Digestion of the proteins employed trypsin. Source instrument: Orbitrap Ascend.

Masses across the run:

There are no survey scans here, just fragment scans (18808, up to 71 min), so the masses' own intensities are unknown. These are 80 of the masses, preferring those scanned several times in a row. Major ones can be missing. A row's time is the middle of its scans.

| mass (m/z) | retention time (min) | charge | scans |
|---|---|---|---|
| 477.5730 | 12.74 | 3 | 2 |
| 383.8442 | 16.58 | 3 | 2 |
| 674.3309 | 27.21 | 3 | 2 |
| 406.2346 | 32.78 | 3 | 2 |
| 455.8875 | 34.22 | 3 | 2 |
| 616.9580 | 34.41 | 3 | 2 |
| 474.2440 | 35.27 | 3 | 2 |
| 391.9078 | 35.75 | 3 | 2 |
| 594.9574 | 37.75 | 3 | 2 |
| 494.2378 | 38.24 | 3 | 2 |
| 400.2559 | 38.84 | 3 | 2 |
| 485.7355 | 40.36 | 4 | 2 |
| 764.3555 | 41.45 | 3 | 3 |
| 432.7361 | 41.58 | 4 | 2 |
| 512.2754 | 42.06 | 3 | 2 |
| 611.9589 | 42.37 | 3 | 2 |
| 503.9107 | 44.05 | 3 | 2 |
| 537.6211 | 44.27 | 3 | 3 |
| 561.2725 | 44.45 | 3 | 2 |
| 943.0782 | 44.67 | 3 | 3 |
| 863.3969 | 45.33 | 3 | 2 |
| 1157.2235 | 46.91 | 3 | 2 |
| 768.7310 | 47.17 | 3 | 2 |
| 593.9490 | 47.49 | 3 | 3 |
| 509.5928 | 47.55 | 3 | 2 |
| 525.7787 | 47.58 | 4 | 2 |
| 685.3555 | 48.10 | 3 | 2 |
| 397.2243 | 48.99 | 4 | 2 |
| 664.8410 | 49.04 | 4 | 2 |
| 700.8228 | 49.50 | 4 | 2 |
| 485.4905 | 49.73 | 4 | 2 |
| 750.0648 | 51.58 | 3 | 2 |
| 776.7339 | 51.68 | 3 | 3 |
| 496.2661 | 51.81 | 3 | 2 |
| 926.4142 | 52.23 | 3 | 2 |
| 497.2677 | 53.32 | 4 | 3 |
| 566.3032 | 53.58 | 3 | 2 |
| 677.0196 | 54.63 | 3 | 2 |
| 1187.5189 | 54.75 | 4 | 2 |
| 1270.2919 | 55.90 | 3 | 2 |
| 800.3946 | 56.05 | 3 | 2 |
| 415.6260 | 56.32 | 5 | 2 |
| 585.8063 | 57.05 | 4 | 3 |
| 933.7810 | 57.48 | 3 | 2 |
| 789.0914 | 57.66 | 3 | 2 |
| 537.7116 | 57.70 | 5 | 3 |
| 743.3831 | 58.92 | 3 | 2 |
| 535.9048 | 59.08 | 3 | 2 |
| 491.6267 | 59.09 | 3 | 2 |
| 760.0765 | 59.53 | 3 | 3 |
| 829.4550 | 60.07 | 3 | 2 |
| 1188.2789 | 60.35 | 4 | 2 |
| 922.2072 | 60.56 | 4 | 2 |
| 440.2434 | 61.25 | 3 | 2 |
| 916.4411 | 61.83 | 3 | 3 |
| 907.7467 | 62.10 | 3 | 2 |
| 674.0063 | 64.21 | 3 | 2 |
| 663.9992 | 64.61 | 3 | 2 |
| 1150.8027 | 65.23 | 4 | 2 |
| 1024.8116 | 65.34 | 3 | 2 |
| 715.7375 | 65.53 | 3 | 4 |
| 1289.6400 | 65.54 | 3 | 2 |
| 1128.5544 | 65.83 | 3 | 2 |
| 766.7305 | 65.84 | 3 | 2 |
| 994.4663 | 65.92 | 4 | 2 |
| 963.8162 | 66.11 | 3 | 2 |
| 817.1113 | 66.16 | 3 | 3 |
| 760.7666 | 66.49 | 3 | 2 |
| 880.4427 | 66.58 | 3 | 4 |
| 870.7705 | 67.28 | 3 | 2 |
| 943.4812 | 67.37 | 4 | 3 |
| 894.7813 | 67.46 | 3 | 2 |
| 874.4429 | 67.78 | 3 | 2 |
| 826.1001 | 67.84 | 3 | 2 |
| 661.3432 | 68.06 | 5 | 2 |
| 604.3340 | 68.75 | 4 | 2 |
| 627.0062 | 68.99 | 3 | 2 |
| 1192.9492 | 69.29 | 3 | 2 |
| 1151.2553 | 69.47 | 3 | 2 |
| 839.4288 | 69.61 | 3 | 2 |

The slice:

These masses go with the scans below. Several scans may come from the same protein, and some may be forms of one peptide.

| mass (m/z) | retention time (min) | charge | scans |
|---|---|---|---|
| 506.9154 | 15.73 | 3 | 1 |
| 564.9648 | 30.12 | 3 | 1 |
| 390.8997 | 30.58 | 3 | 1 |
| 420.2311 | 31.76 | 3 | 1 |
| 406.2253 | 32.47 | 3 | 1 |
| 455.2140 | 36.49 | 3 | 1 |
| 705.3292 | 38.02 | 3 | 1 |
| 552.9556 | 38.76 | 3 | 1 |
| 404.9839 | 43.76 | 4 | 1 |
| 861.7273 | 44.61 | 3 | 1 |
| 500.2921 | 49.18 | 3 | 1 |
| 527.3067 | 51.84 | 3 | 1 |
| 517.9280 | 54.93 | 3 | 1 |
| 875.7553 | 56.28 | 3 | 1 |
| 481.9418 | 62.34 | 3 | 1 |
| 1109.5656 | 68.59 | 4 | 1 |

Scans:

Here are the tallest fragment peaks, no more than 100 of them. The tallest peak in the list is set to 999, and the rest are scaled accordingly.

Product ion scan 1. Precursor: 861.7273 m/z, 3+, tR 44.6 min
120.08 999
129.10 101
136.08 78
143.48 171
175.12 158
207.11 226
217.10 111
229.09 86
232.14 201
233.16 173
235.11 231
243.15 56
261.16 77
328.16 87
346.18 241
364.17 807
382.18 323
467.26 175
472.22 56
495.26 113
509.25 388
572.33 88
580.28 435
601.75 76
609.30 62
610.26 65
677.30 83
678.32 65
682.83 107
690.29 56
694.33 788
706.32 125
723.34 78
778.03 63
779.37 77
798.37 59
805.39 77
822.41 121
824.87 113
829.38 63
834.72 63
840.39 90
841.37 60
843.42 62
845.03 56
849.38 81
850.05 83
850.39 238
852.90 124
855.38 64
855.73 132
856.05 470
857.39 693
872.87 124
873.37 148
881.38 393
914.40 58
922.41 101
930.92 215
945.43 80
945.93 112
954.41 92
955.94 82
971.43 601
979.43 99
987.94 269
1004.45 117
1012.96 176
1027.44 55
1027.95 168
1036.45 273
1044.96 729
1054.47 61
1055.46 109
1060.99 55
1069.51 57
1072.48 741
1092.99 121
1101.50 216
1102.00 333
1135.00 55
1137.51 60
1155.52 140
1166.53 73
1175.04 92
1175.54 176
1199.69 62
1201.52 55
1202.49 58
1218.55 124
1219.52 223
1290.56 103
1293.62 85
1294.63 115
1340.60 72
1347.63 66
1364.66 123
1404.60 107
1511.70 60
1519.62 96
Fragment annotation: 175.12 (y1); 232.14 (y2); 346.18 (y3); 509.25 (y4); 580.28 (y5); 694.33 (y6); 857.39 (y7); 971.43 (y8); 1072.48 (y9); 1219.52 (y10); 610.26 (y10++); 1290.56 (y11); 1404.60 (y12); 1519.62 (y13); 881.38 (y15++); 930.92 (y16++); 987.94 (y17++); 1044.96 (y18++); 1101.50 (y19++); 1175.04 (y20++); 1218.55 (y21++); 235.11 (b2); 382.18 (b3); 495.26 (b4); 609.30 (b5); 723.34 (b6); 822.41 (b7); 1293.62 (b11); 1364.66 (b12); 682.83 (b12++); 1511.70 (b13); 945.43 (b16++); 677.30 (y6-NH3); 954.41 (y8-NH3); 1054.47 (y9-H2O); 1055.46 (y9-NH3); 1155.52 (y10-CH4SO); 1202.49 (y10-NH3); 601.75 (y10-NH3++); 1340.60 (y12-CH4SO); 849.38 (y15-CH4SO++); 872.87 (y15-NH3++); 955.94 (y17-CH4SO++); 979.43 (y17-NH3++); 1012.96 (y18-CH4SO++); 1036.45 (y18-NH3++); 1069.51 (y19-CH4SO++); 1092.99 (y19-NH3++); 1166.53 (y20-NH3++); 217.10 (b2-H2O); 364.17 (b3-H2O); 706.32 (b6-NH3); 805.39 (b7-NH3); 1347.63 (b12-NH3); 798.37 (b14-NH3++); 855.38 (b15-NH3++); 207.11 (a2); 467.26 (a4); 840.39 (parent-CH4SO+++); 855.73 (parent-H2O+++); 856.05 (parent-NH3+++); 229.09 (NN internal); 233.16 (FI-CO internal); 243.15 (NK internal); 261.16 (FI internal); 328.16 (NNV internal); 472.22 (NKDN internal); 120.08 (immonium F); 136.08 (immonium Y); 873.37 (y15-NH3++ M+1); 945.93 (b16++ M+1); 1102.00 (y19++ M+1); 1175.54 (y20++ M+1); 1294.63 (b11 M+1)
Proposed peptides:
1. FSFINNVNKDNAM[Oxidation]TNYNAYNGR [99%]

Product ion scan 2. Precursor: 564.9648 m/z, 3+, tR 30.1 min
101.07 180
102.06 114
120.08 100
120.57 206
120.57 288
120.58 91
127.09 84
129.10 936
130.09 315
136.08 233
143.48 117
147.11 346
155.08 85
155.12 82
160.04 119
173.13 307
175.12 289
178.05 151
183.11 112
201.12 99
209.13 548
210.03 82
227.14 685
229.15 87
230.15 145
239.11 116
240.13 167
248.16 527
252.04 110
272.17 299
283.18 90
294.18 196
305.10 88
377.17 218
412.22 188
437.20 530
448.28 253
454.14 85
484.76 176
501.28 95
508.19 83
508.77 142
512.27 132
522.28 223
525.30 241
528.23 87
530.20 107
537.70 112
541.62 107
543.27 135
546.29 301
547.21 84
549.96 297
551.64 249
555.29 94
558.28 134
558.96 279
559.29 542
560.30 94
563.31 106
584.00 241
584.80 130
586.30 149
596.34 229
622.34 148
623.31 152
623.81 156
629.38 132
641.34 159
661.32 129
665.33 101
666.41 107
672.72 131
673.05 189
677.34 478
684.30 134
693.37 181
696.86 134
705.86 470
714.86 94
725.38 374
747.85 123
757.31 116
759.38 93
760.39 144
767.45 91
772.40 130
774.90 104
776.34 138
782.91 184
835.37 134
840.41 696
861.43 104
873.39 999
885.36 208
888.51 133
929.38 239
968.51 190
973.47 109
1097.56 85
Fragment annotation: 147.11 (y1); 248.16 (y2); 448.28 (y4); 563.31 (y5); 677.34 (y6); 840.41 (y7); 508.77 (b8++); 623.31 (b10++); 129.10 (y1-H2O); 130.09 (y1-NH3); 230.15 (y2-H2O); 696.86 (y12-NH3++); 774.90 (y13-NH3++); 714.86 (b12-NH3++); 558.96 (parent-H2O+++); 559.29 (parent-NH3+++); 136.08 (immonium Y); 623.81 (b10++ M+1)
Proposed peptides:
1. [Delta:H(2)C(2)]-TRDLDLIYNDLSTK [65%]
2. something else [35%]

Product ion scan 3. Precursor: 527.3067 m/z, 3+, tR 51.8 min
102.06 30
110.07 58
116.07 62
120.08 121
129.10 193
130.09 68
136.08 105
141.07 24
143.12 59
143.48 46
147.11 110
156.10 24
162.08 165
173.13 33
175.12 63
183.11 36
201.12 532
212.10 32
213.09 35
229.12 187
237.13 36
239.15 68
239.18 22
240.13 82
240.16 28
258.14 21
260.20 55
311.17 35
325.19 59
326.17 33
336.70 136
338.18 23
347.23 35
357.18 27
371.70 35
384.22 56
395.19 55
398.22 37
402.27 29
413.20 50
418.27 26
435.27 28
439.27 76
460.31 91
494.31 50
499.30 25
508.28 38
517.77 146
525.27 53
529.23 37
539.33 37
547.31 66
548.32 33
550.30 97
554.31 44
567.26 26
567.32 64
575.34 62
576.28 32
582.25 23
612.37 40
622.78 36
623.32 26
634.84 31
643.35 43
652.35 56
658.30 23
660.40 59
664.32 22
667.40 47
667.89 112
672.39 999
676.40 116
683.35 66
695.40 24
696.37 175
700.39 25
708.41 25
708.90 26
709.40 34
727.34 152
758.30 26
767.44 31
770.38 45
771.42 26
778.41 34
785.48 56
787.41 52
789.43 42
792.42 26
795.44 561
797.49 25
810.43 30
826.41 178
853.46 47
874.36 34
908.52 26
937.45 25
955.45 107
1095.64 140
Fragment annotation: 147.11 (y1); 260.20 (y2); 347.23 (y3); 460.31 (y4); 575.34 (y5); 672.39 (y6); 336.70 (y6++); 785.48 (y7); 1095.64 (y10); 548.32 (y10++); 612.37 (y11++); 676.40 (y12++); 229.12 (b2); 357.18 (b3); 696.37 (b6); 795.44 (b7); 398.22 (b7++); 908.52 (b8); 129.10 (y1-H2O); 130.09 (y1-NH3); 667.40 (y12-H2O++); 667.89 (y12-NH3++); 778.41 (b7-NH3); 652.35 (b12-NH3++); 201.12 (a2); 767.44 (a7); 212.10 (PN internal); 213.09 (PD internal); 311.17 (PNV internal); 326.17 (IPD internal); 413.20 (PDLS internal); 439.27 (KPNV internal)
Proposed peptides:
1. DIQKPNVIPDLSIK [99%]

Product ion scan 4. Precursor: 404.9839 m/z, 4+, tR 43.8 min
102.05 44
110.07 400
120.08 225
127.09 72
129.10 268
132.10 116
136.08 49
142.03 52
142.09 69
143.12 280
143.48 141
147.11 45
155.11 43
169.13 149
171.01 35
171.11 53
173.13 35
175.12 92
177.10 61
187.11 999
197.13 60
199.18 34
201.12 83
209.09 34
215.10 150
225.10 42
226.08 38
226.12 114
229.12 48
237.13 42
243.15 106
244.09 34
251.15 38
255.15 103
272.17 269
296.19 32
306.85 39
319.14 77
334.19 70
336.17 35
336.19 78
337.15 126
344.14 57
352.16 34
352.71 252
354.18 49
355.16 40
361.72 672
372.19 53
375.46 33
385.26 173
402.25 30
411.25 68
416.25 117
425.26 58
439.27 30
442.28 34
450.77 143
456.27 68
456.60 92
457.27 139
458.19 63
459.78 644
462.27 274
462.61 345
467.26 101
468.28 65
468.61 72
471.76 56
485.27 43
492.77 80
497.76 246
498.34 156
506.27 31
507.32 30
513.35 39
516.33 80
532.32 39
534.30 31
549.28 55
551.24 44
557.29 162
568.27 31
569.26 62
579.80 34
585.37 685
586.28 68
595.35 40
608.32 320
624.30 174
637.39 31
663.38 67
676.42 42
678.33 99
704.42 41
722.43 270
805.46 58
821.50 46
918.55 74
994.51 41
Fragment annotation: 175.12 (y1); 272.17 (y2); 385.26 (y3); 498.34 (y4); 585.37 (y5); 722.43 (y6); 361.72 (y6++); 821.50 (y7); 411.25 (y7++); 918.55 (y8); 459.78 (y8++); 306.85 (y8+++); 637.39 (y11++); 425.26 (y11+++); 468.28 (y12+++); 215.10 (b2); 344.14 (b3); 458.19 (b4); 586.28 (b5); 255.15 (y2-NH3); 704.42 (y6-H2O); 352.71 (y6-H2O++); 402.25 (y7-H2O++); 450.77 (y8-H2O++); 507.32 (y9-H2O++); 568.27 (b5-H2O); 569.26 (b5-NH3); 608.32 (b11-NH3++); 187.11 (a2); 169.13 (PV-CO internal); 173.13 (SI-CO internal); 197.13 (PV internal); 201.12 (SI internal); 225.10 (HS internal); 226.08 (EN-H2O internal); 229.12 (VE internal); 237.13 (VH internal); 243.15 (NK internal); 244.09 (EN internal); 334.19 (PVH internal); 354.18 (ENK-H2O internal); 372.19 (ENK internal); 485.27 (ENKI internal); 534.30 (PVHSI internal); 102.05 (immonium E); 110.07 (immonium H); 468.61 (y12+++ M+1)
Proposed peptides:
1. DVENKIPVHSIIPR [99%]

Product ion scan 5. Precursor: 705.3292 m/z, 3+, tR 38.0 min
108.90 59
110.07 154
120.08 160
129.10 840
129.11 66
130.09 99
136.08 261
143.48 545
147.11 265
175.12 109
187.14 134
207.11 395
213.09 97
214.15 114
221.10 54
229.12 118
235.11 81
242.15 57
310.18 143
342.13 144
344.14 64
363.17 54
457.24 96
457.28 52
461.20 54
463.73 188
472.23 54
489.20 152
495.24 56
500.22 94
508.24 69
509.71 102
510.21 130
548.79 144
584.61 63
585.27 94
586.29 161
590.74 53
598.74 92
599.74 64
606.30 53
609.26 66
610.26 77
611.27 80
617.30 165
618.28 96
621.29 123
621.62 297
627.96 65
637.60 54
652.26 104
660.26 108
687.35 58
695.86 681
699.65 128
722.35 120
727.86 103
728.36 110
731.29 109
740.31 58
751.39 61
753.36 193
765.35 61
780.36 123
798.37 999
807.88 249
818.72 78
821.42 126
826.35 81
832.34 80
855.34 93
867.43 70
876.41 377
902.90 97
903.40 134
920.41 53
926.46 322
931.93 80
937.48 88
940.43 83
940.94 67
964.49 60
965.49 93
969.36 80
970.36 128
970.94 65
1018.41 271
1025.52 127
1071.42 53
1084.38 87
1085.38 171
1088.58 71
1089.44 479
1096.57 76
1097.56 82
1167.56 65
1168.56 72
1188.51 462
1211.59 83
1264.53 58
Fragment annotation: 147.11 (y1); 310.18 (y2); 457.24 (y3); 586.29 (y4); 798.37 (y6); 926.46 (y7); 463.73 (y7++); 1025.52 (y8); 1096.57 (y9); 548.79 (y9++); 1211.59 (y10); 606.30 (y10++); 727.86 (y13++); 807.88 (y14++); 876.41 (y15++); 584.61 (y15+++); 940.43 (y16++); 235.11 (b2); 363.17 (b3); 500.22 (b4); 660.26 (b5); 731.29 (b6); 832.34 (b7); 1018.41 (b9); 509.71 (b9++); 1089.44 (b10); 1188.51 (b11); 902.90 (b16++); 129.10 (y1-H2O); 130.09 (y1-NH3); 780.36 (y6-H2O); 207.11 (a2); 472.23 (a4); 699.65 (parent-NH3+++); 213.09 (PD internal); 342.13 (PDE internal); 489.20 (PDEF internal); 652.26 (PDEFY internal); 110.07 (immonium H); 120.08 (immonium F); 136.08 (immonium Y); 728.36 (y13++ M+1); 1097.56 (y9 M+1)
Proposed peptides:
1. SFQHC[Carbamidomethyl]ATADAVKPDEFYK [99%]

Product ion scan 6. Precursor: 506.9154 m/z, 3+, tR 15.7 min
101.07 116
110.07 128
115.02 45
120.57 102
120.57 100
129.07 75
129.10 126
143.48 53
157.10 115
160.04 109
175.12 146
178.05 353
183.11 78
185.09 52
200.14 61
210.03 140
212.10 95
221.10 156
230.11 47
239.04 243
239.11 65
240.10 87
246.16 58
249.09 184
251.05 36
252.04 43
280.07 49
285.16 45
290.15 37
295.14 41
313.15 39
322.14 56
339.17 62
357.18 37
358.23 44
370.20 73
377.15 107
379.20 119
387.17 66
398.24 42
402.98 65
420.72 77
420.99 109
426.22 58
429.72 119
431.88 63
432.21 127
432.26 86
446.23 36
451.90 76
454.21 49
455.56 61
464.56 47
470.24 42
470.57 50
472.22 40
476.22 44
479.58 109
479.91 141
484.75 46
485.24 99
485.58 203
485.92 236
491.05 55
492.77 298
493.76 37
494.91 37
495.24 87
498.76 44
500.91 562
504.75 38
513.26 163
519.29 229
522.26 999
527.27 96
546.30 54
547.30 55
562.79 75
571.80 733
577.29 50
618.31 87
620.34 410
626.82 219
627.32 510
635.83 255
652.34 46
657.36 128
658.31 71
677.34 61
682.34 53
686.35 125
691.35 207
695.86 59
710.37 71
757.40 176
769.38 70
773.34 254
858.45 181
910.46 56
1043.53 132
Fragment annotation: 175.12 (y1); 432.26 (y4); 519.29 (y5); 620.34 (y6); 757.40 (y7); 379.20 (y7++); 858.45 (y8); 429.72 (y8++); 493.76 (y9++); 1043.53 (y10); 522.26 (y10++); 571.80 (y11++); 635.83 (y12++); 686.35 (y13++); 249.09 (b2); 377.15 (b3); 476.22 (b4); 370.20 (y7-H2O++); 420.72 (y8-H2O++); 484.75 (y9-H2O++); 485.24 (y9-NH3++); 513.26 (y10-H2O++); 562.79 (y11-H2O++); 626.82 (y12-H2O++); 627.32 (y12-NH3++); 677.34 (y13-H2O++); 185.09 (b2-CH4SO); 313.15 (b3-CH4SO); 221.10 (a2); 485.58 (parent-CH4SO+++); 500.91 (parent-H2O+++); 129.10 (VG-CO internal); 157.10 (VG internal); 212.10 (TQ-H2O internal); 230.11 (TQ internal); 239.11 (TH internal); 285.16 (QVG internal); 101.07 (immonium Q); 110.07 (immonium H); 485.92 (parent-CH4SO+++ M+1)
Proposed peptides:
1. M[Oxidation]TQVGQTHTSGSIR [99%]

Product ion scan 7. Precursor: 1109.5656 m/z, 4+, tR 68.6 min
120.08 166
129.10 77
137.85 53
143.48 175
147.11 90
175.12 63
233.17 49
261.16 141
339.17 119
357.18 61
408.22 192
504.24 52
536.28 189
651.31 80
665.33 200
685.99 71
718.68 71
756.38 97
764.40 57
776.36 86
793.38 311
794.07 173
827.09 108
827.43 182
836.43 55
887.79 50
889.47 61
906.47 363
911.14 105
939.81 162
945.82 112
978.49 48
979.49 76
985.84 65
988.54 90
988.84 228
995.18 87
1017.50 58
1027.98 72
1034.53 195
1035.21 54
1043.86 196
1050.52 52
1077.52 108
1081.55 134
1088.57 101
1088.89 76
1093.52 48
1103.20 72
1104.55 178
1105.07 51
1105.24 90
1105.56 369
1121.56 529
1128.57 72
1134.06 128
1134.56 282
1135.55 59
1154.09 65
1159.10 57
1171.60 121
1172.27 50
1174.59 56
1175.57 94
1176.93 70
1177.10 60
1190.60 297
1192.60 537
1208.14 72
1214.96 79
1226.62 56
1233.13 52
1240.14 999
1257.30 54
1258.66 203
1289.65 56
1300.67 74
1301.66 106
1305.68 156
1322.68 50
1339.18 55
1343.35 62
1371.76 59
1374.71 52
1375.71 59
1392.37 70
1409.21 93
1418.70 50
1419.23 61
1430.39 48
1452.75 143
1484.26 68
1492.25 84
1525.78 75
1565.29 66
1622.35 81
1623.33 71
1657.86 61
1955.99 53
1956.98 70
Fragment annotation: none made
Proposed peptides: no confident match

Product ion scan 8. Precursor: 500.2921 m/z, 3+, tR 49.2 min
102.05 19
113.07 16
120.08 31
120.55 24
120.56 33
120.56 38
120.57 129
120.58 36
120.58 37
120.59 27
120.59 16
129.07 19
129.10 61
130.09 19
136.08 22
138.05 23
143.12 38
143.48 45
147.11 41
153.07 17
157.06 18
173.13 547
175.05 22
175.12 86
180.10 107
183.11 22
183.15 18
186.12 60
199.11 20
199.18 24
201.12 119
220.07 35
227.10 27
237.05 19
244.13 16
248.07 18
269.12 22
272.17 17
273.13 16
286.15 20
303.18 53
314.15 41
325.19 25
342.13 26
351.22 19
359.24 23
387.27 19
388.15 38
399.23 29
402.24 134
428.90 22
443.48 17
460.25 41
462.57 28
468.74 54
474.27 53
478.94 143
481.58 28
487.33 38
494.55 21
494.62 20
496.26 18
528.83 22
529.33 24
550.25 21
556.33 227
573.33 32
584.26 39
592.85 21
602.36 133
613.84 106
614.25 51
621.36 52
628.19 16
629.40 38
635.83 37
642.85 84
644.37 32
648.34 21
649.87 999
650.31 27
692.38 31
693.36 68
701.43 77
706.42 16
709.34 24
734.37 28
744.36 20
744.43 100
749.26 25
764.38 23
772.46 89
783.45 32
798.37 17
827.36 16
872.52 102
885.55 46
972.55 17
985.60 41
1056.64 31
Fragment annotation: 175.12 (y1); 387.27 (y3); 629.40 (y5); 744.43 (y6); 872.52 (y7); 985.60 (y8); 1056.64 (y9); 528.83 (y9++); 592.85 (y11++); 621.36 (y12++); 649.87 (y13++); 706.42 (y14++); 201.12 (b2); 183.11 (b2-H2O); 496.26 (b7-H2O); 173.13 (a2); 494.62 (parent-NH3+++); 129.07 (GA internal); 244.13 (KD internal); 102.05 (immonium E); 529.33 (y9++ M+1)
Proposed peptides:
1. SLGGGAALKDIEIVR [99%]

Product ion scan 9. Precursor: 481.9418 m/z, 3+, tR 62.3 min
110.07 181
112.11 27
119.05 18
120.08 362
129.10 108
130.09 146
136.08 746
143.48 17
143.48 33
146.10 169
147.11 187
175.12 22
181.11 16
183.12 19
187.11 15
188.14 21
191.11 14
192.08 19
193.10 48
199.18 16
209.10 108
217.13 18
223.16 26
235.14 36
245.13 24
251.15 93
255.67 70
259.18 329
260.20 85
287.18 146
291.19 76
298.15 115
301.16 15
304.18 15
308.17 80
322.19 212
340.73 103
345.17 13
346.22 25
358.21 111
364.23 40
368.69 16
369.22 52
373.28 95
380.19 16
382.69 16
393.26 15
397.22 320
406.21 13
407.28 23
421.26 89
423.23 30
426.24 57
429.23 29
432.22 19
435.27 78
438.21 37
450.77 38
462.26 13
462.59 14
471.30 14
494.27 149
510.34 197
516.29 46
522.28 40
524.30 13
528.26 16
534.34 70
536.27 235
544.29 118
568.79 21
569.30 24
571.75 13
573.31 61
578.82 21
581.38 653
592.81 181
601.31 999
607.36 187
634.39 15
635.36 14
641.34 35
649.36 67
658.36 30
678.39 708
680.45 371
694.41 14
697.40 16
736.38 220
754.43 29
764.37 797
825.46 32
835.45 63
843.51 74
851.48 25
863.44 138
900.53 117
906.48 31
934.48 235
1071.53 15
Fragment annotation: none made
Proposed peptides: not identified

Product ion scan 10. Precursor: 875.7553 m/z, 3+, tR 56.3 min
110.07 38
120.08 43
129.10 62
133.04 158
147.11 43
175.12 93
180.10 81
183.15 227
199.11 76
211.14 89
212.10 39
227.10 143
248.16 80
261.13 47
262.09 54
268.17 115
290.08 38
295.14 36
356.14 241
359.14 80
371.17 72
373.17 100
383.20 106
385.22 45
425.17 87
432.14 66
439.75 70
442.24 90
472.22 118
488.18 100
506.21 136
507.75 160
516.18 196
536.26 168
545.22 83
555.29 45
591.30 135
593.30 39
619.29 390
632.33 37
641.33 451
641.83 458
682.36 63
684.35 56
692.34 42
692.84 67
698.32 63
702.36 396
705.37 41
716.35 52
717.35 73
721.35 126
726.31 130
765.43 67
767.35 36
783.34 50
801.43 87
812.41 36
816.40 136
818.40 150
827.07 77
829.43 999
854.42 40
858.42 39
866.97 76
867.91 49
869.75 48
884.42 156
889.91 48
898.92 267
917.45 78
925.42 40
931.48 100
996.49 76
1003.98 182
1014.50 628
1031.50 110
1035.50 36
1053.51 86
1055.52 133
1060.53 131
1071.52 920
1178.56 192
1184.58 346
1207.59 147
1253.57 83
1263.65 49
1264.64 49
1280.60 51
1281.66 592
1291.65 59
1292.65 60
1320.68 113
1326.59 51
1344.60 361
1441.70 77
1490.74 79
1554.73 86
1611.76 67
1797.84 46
Fragment annotation: 147.11 (y1); 248.16 (y2); 385.22 (y3); 442.24 (y4); 702.36 (y6); 816.40 (y7); 917.45 (y8); 1014.50 (y9); 507.75 (y9++); 1071.52 (y10); 536.26 (y10++); 1281.66 (y12); 641.33 (y12++); 1441.70 (y13); 721.35 (y13++); 898.92 (y16++); 1003.98 (y18++); 1060.53 (y19++); 506.21 (b4); 619.29 (b5); 716.35 (b6); 829.43 (b7); 1055.52 (b9); 1344.60 (b11); 1554.73 (b13); 1611.76 (b14); 129.10 (y1-H2O); 684.35 (y6-H2O); 996.49 (y9-H2O); 1053.51 (y10-H2O); 1263.65 (y12-H2O); 1264.64 (y12-NH3); 632.33 (y12-H2O++); 889.91 (y16-H2O++); 555.29 (b5-CH4SO); 765.43 (b7-CH4SO); 812.41 (b7-NH3); 1280.60 (b11-CH4SO); 1326.59 (b11-H2O); 1490.74 (b13-CH4SO); 591.30 (a5); 801.43 (a7); 854.42 (parent-CH4SO+++); 869.75 (parent-H2O+++); 183.15 (IP-CO internal); 199.11 (PT internal); 211.14 (IP internal); 212.10 (PN internal); 227.10 (PE internal); 261.13 (M[Oxidation]I internal); 262.09 (NM[Oxidation] internal); 268.17 (PLG internal); 290.08 (EC[Carbamidomethyl] internal); 356.14 (PEE internal); 359.14 (PNM[Oxidation] internal); 371.17 (C[Carbamidomethyl]PL internal); 472.22 (PNM[Oxidation]I internal); 516.18 (PEEC[Carbamidomethyl] internal); 682.36 (PNM[Oxidation]IPI internal); 726.31 (PIPEEC[Carbamidomethyl] internal); 110.07 (immonium H); 120.08 (immonium F); 133.04 (immonium C(cam)); 641.83 (y12++ M+1)
Proposed peptides:
1. FPNM[Oxidation]IPIPEEC[Carbamidomethyl]PLGPTNPYGHTK [95%]

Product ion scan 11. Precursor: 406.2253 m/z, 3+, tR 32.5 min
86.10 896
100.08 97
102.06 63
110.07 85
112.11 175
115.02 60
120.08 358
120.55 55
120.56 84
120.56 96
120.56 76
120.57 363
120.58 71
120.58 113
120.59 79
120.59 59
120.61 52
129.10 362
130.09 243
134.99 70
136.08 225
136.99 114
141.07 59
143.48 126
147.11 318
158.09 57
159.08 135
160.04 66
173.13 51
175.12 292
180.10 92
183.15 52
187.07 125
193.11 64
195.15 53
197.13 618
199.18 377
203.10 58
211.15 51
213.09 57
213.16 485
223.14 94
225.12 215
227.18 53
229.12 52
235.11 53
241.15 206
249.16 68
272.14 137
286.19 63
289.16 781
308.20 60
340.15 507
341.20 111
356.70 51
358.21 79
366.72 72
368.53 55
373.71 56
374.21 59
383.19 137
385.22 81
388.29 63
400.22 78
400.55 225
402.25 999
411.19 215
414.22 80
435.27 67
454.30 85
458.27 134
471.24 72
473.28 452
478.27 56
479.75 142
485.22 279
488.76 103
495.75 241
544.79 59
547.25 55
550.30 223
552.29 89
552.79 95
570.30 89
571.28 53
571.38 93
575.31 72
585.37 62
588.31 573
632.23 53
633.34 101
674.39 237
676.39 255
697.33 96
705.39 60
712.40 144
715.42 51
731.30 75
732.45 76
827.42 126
Fragment annotation: 147.11 (y1); 712.40 (y6); 356.70 (y6++); 827.42 (y7); 414.22 (y7++); 495.75 (y8++); 552.29 (y9++); 368.53 (y9+++); 227.18 (b2); 129.10 (y1-H2O); 130.09 (y1-NH3); 199.18 (a2); 400.22 (parent-H2O+++); 400.55 (parent-NH3+++); 86.10 (immonium L/I); 102.06 (immonium E); 110.07 (immonium H); 136.08 (immonium Y); 552.79 (y9++ M+1)
Proposed peptides:
1. LIYDSHEVIK [95%]

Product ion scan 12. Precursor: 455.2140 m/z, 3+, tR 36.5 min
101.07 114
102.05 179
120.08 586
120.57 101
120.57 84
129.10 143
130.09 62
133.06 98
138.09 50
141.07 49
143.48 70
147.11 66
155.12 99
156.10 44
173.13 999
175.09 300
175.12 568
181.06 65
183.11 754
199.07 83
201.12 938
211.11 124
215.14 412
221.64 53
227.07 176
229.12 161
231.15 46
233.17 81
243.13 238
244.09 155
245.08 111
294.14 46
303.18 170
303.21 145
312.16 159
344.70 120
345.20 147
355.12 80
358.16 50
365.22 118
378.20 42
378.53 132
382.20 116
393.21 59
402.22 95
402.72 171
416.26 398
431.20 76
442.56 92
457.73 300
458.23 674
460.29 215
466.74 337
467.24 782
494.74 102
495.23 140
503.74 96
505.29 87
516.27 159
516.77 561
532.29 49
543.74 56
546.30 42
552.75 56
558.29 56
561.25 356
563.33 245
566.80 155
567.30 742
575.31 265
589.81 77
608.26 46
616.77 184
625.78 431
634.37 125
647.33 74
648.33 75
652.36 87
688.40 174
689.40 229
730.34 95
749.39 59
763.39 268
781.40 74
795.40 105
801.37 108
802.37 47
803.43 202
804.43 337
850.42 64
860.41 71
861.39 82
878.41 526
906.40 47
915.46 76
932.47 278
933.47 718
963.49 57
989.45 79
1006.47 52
Fragment annotation: none made
Proposed peptides: not identified

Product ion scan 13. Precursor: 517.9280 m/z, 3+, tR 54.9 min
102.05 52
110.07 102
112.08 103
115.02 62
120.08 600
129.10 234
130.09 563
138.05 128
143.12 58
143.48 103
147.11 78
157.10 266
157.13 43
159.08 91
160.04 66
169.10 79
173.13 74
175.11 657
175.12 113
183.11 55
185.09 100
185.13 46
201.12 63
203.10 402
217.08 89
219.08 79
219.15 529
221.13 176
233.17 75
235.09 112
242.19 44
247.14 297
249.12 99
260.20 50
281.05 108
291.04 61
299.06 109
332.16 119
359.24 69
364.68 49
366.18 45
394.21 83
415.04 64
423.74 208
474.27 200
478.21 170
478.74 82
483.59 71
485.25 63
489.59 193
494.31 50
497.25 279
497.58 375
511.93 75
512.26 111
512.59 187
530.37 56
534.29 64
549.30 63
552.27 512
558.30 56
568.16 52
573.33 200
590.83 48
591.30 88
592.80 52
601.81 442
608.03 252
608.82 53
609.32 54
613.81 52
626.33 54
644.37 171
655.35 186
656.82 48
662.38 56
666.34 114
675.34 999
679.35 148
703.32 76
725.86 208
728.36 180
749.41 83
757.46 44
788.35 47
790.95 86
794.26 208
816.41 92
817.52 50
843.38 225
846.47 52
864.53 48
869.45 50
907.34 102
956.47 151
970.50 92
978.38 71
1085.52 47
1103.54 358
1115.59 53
Fragment annotation: 175.12 (y1); 1103.54 (y11); 552.27 (y11++); 601.81 (y12++); 675.34 (y13++); 725.86 (y14++); 203.10 (b2); 1085.52 (y11-H2O); 592.80 (y12-H2O++); 666.34 (y13-H2O++); 185.09 (b2-H2O); 332.16 (b3-H2O); 175.11 (a2); 511.93 (parent-H2O+++); 512.26 (parent-NH3+++); 110.07 (immonium H); 120.08 (immonium F); 512.59 (parent-NH3+++ M+1)
Proposed peptides:
1. TTFVSSLSSTSAHAR [65%]
2. something else [35%]

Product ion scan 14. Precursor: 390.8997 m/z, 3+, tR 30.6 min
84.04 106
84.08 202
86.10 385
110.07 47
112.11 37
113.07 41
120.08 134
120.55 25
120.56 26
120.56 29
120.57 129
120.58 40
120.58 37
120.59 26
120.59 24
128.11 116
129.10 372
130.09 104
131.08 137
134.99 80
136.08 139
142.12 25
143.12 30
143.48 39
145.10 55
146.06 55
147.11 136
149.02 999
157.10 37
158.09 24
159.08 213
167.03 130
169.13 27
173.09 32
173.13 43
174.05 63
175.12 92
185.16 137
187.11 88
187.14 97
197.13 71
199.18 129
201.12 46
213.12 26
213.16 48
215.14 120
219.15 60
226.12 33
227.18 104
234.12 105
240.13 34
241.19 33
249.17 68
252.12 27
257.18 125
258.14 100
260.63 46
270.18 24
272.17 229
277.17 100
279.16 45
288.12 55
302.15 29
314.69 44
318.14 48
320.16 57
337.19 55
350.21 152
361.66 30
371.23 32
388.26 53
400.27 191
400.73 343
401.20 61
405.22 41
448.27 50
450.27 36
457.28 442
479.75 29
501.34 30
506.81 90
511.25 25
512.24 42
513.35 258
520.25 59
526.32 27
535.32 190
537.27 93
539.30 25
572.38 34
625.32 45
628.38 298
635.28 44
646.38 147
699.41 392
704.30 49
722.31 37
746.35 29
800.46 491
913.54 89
Fragment annotation: 175.12 (y1); 272.17 (y2); 400.27 (y3); 513.35 (y4); 257.18 (y4++); 628.38 (y5); 314.69 (y5++); 699.41 (y6); 350.21 (y6++); 800.46 (y7); 400.73 (y7++); 913.54 (y8); 457.28 (y8++); 506.81 (y9++); 535.32 (y10++); 159.08 (b2); 258.14 (b3); 371.23 (b4); 158.09 (y1-NH3); 448.27 (y8-H2O++); 526.32 (y10-H2O++); 240.13 (b3-H2O); 131.08 (a2); 129.10 (GV-CO internal); 145.10 (TA-CO internal); 157.10 (GV internal); 173.09 (TA internal); 185.16 (VL-CO internal); 187.14 (LT-CO internal); 197.13 (LT-H2O internal); 213.16 (VL internal); 215.14 (LT internal); 270.18 (GVL internal); 288.12 (TAD internal); 401.20 (LTAD internal); 84.08 (immonium K-NH3); 86.10 (immonium L/I)
Proposed peptides:
1. TGVLTADIKPR [99%]

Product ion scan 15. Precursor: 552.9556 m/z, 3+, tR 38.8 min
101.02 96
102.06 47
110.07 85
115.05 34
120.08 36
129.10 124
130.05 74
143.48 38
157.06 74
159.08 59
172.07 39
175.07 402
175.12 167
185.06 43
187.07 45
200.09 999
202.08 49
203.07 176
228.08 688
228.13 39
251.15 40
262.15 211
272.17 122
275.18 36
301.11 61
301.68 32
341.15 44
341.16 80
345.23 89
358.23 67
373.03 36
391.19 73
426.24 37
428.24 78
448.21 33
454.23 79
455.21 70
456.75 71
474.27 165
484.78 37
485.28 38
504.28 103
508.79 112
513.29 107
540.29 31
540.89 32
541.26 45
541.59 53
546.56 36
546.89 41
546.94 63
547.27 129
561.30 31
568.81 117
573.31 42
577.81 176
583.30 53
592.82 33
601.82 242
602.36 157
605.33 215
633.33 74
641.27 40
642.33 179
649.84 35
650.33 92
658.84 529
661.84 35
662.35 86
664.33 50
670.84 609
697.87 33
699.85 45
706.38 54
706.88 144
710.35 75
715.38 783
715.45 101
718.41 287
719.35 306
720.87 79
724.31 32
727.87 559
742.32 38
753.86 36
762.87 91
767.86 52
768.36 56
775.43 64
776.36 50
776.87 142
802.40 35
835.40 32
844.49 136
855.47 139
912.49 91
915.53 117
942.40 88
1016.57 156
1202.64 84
Fragment annotation: none made
Proposed peptides: unidentified

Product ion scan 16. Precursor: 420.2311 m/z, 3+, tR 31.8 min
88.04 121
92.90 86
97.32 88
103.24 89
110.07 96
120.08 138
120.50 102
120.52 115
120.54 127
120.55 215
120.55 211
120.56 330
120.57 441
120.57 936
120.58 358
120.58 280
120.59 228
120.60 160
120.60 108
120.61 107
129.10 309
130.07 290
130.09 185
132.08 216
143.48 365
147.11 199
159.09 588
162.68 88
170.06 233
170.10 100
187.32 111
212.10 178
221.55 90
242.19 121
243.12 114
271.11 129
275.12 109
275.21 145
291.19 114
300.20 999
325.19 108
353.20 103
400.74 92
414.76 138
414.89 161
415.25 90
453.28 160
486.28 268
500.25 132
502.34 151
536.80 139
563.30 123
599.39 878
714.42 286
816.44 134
Fragment annotation: 147.11 (y1); 275.21 (y2); 502.34 (y4); 599.39 (y5); 300.20 (y5++); 714.42 (y6); 486.28 (y9++); 536.80 (y10++); 129.10 (y1-H2O); 130.09 (y1-NH3); 325.19 (PNL internal); 453.28 (PNLK internal); 88.04 (immonium D); 159.09 (immonium W)
Proposed peptides:
1. WTGSLDPNLKK [99%]

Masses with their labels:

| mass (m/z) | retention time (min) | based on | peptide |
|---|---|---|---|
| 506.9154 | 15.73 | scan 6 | M[Oxidation]TQVGQTHTSGSIR |
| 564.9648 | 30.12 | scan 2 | [Delta:H(2)C(2)]-TRDLDLIYNDLSTK (uncertain) |
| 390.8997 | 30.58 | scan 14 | TGVLTADIKPR |
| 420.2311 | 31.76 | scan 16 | WTGSLDPNLKK |
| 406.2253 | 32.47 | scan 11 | LIYDSHEVIK |
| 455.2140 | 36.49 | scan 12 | unassigned |
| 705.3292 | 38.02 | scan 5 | SFQHC[Carbamidomethyl]ATADAVKPDEFYK |
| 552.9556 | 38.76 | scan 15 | unassigned |
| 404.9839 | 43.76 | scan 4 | DVENKIPVHSIIPR |
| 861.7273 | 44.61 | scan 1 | FSFINNVNKDNAM[Oxidation]TNYNAYNGR |
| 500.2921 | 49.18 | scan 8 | SLGGGAALKDIEIVR |
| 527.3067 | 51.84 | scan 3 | DIQKPNVIPDLSIK |
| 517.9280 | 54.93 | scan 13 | TTFVSSLSSTSAHAR (uncertain) |
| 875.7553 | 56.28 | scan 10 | FPNM[Oxidation]IPIPEEC[Carbamidomethyl]PLGPTNPYGHTK |
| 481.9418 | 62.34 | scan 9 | unassigned |
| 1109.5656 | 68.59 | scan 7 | unassigned |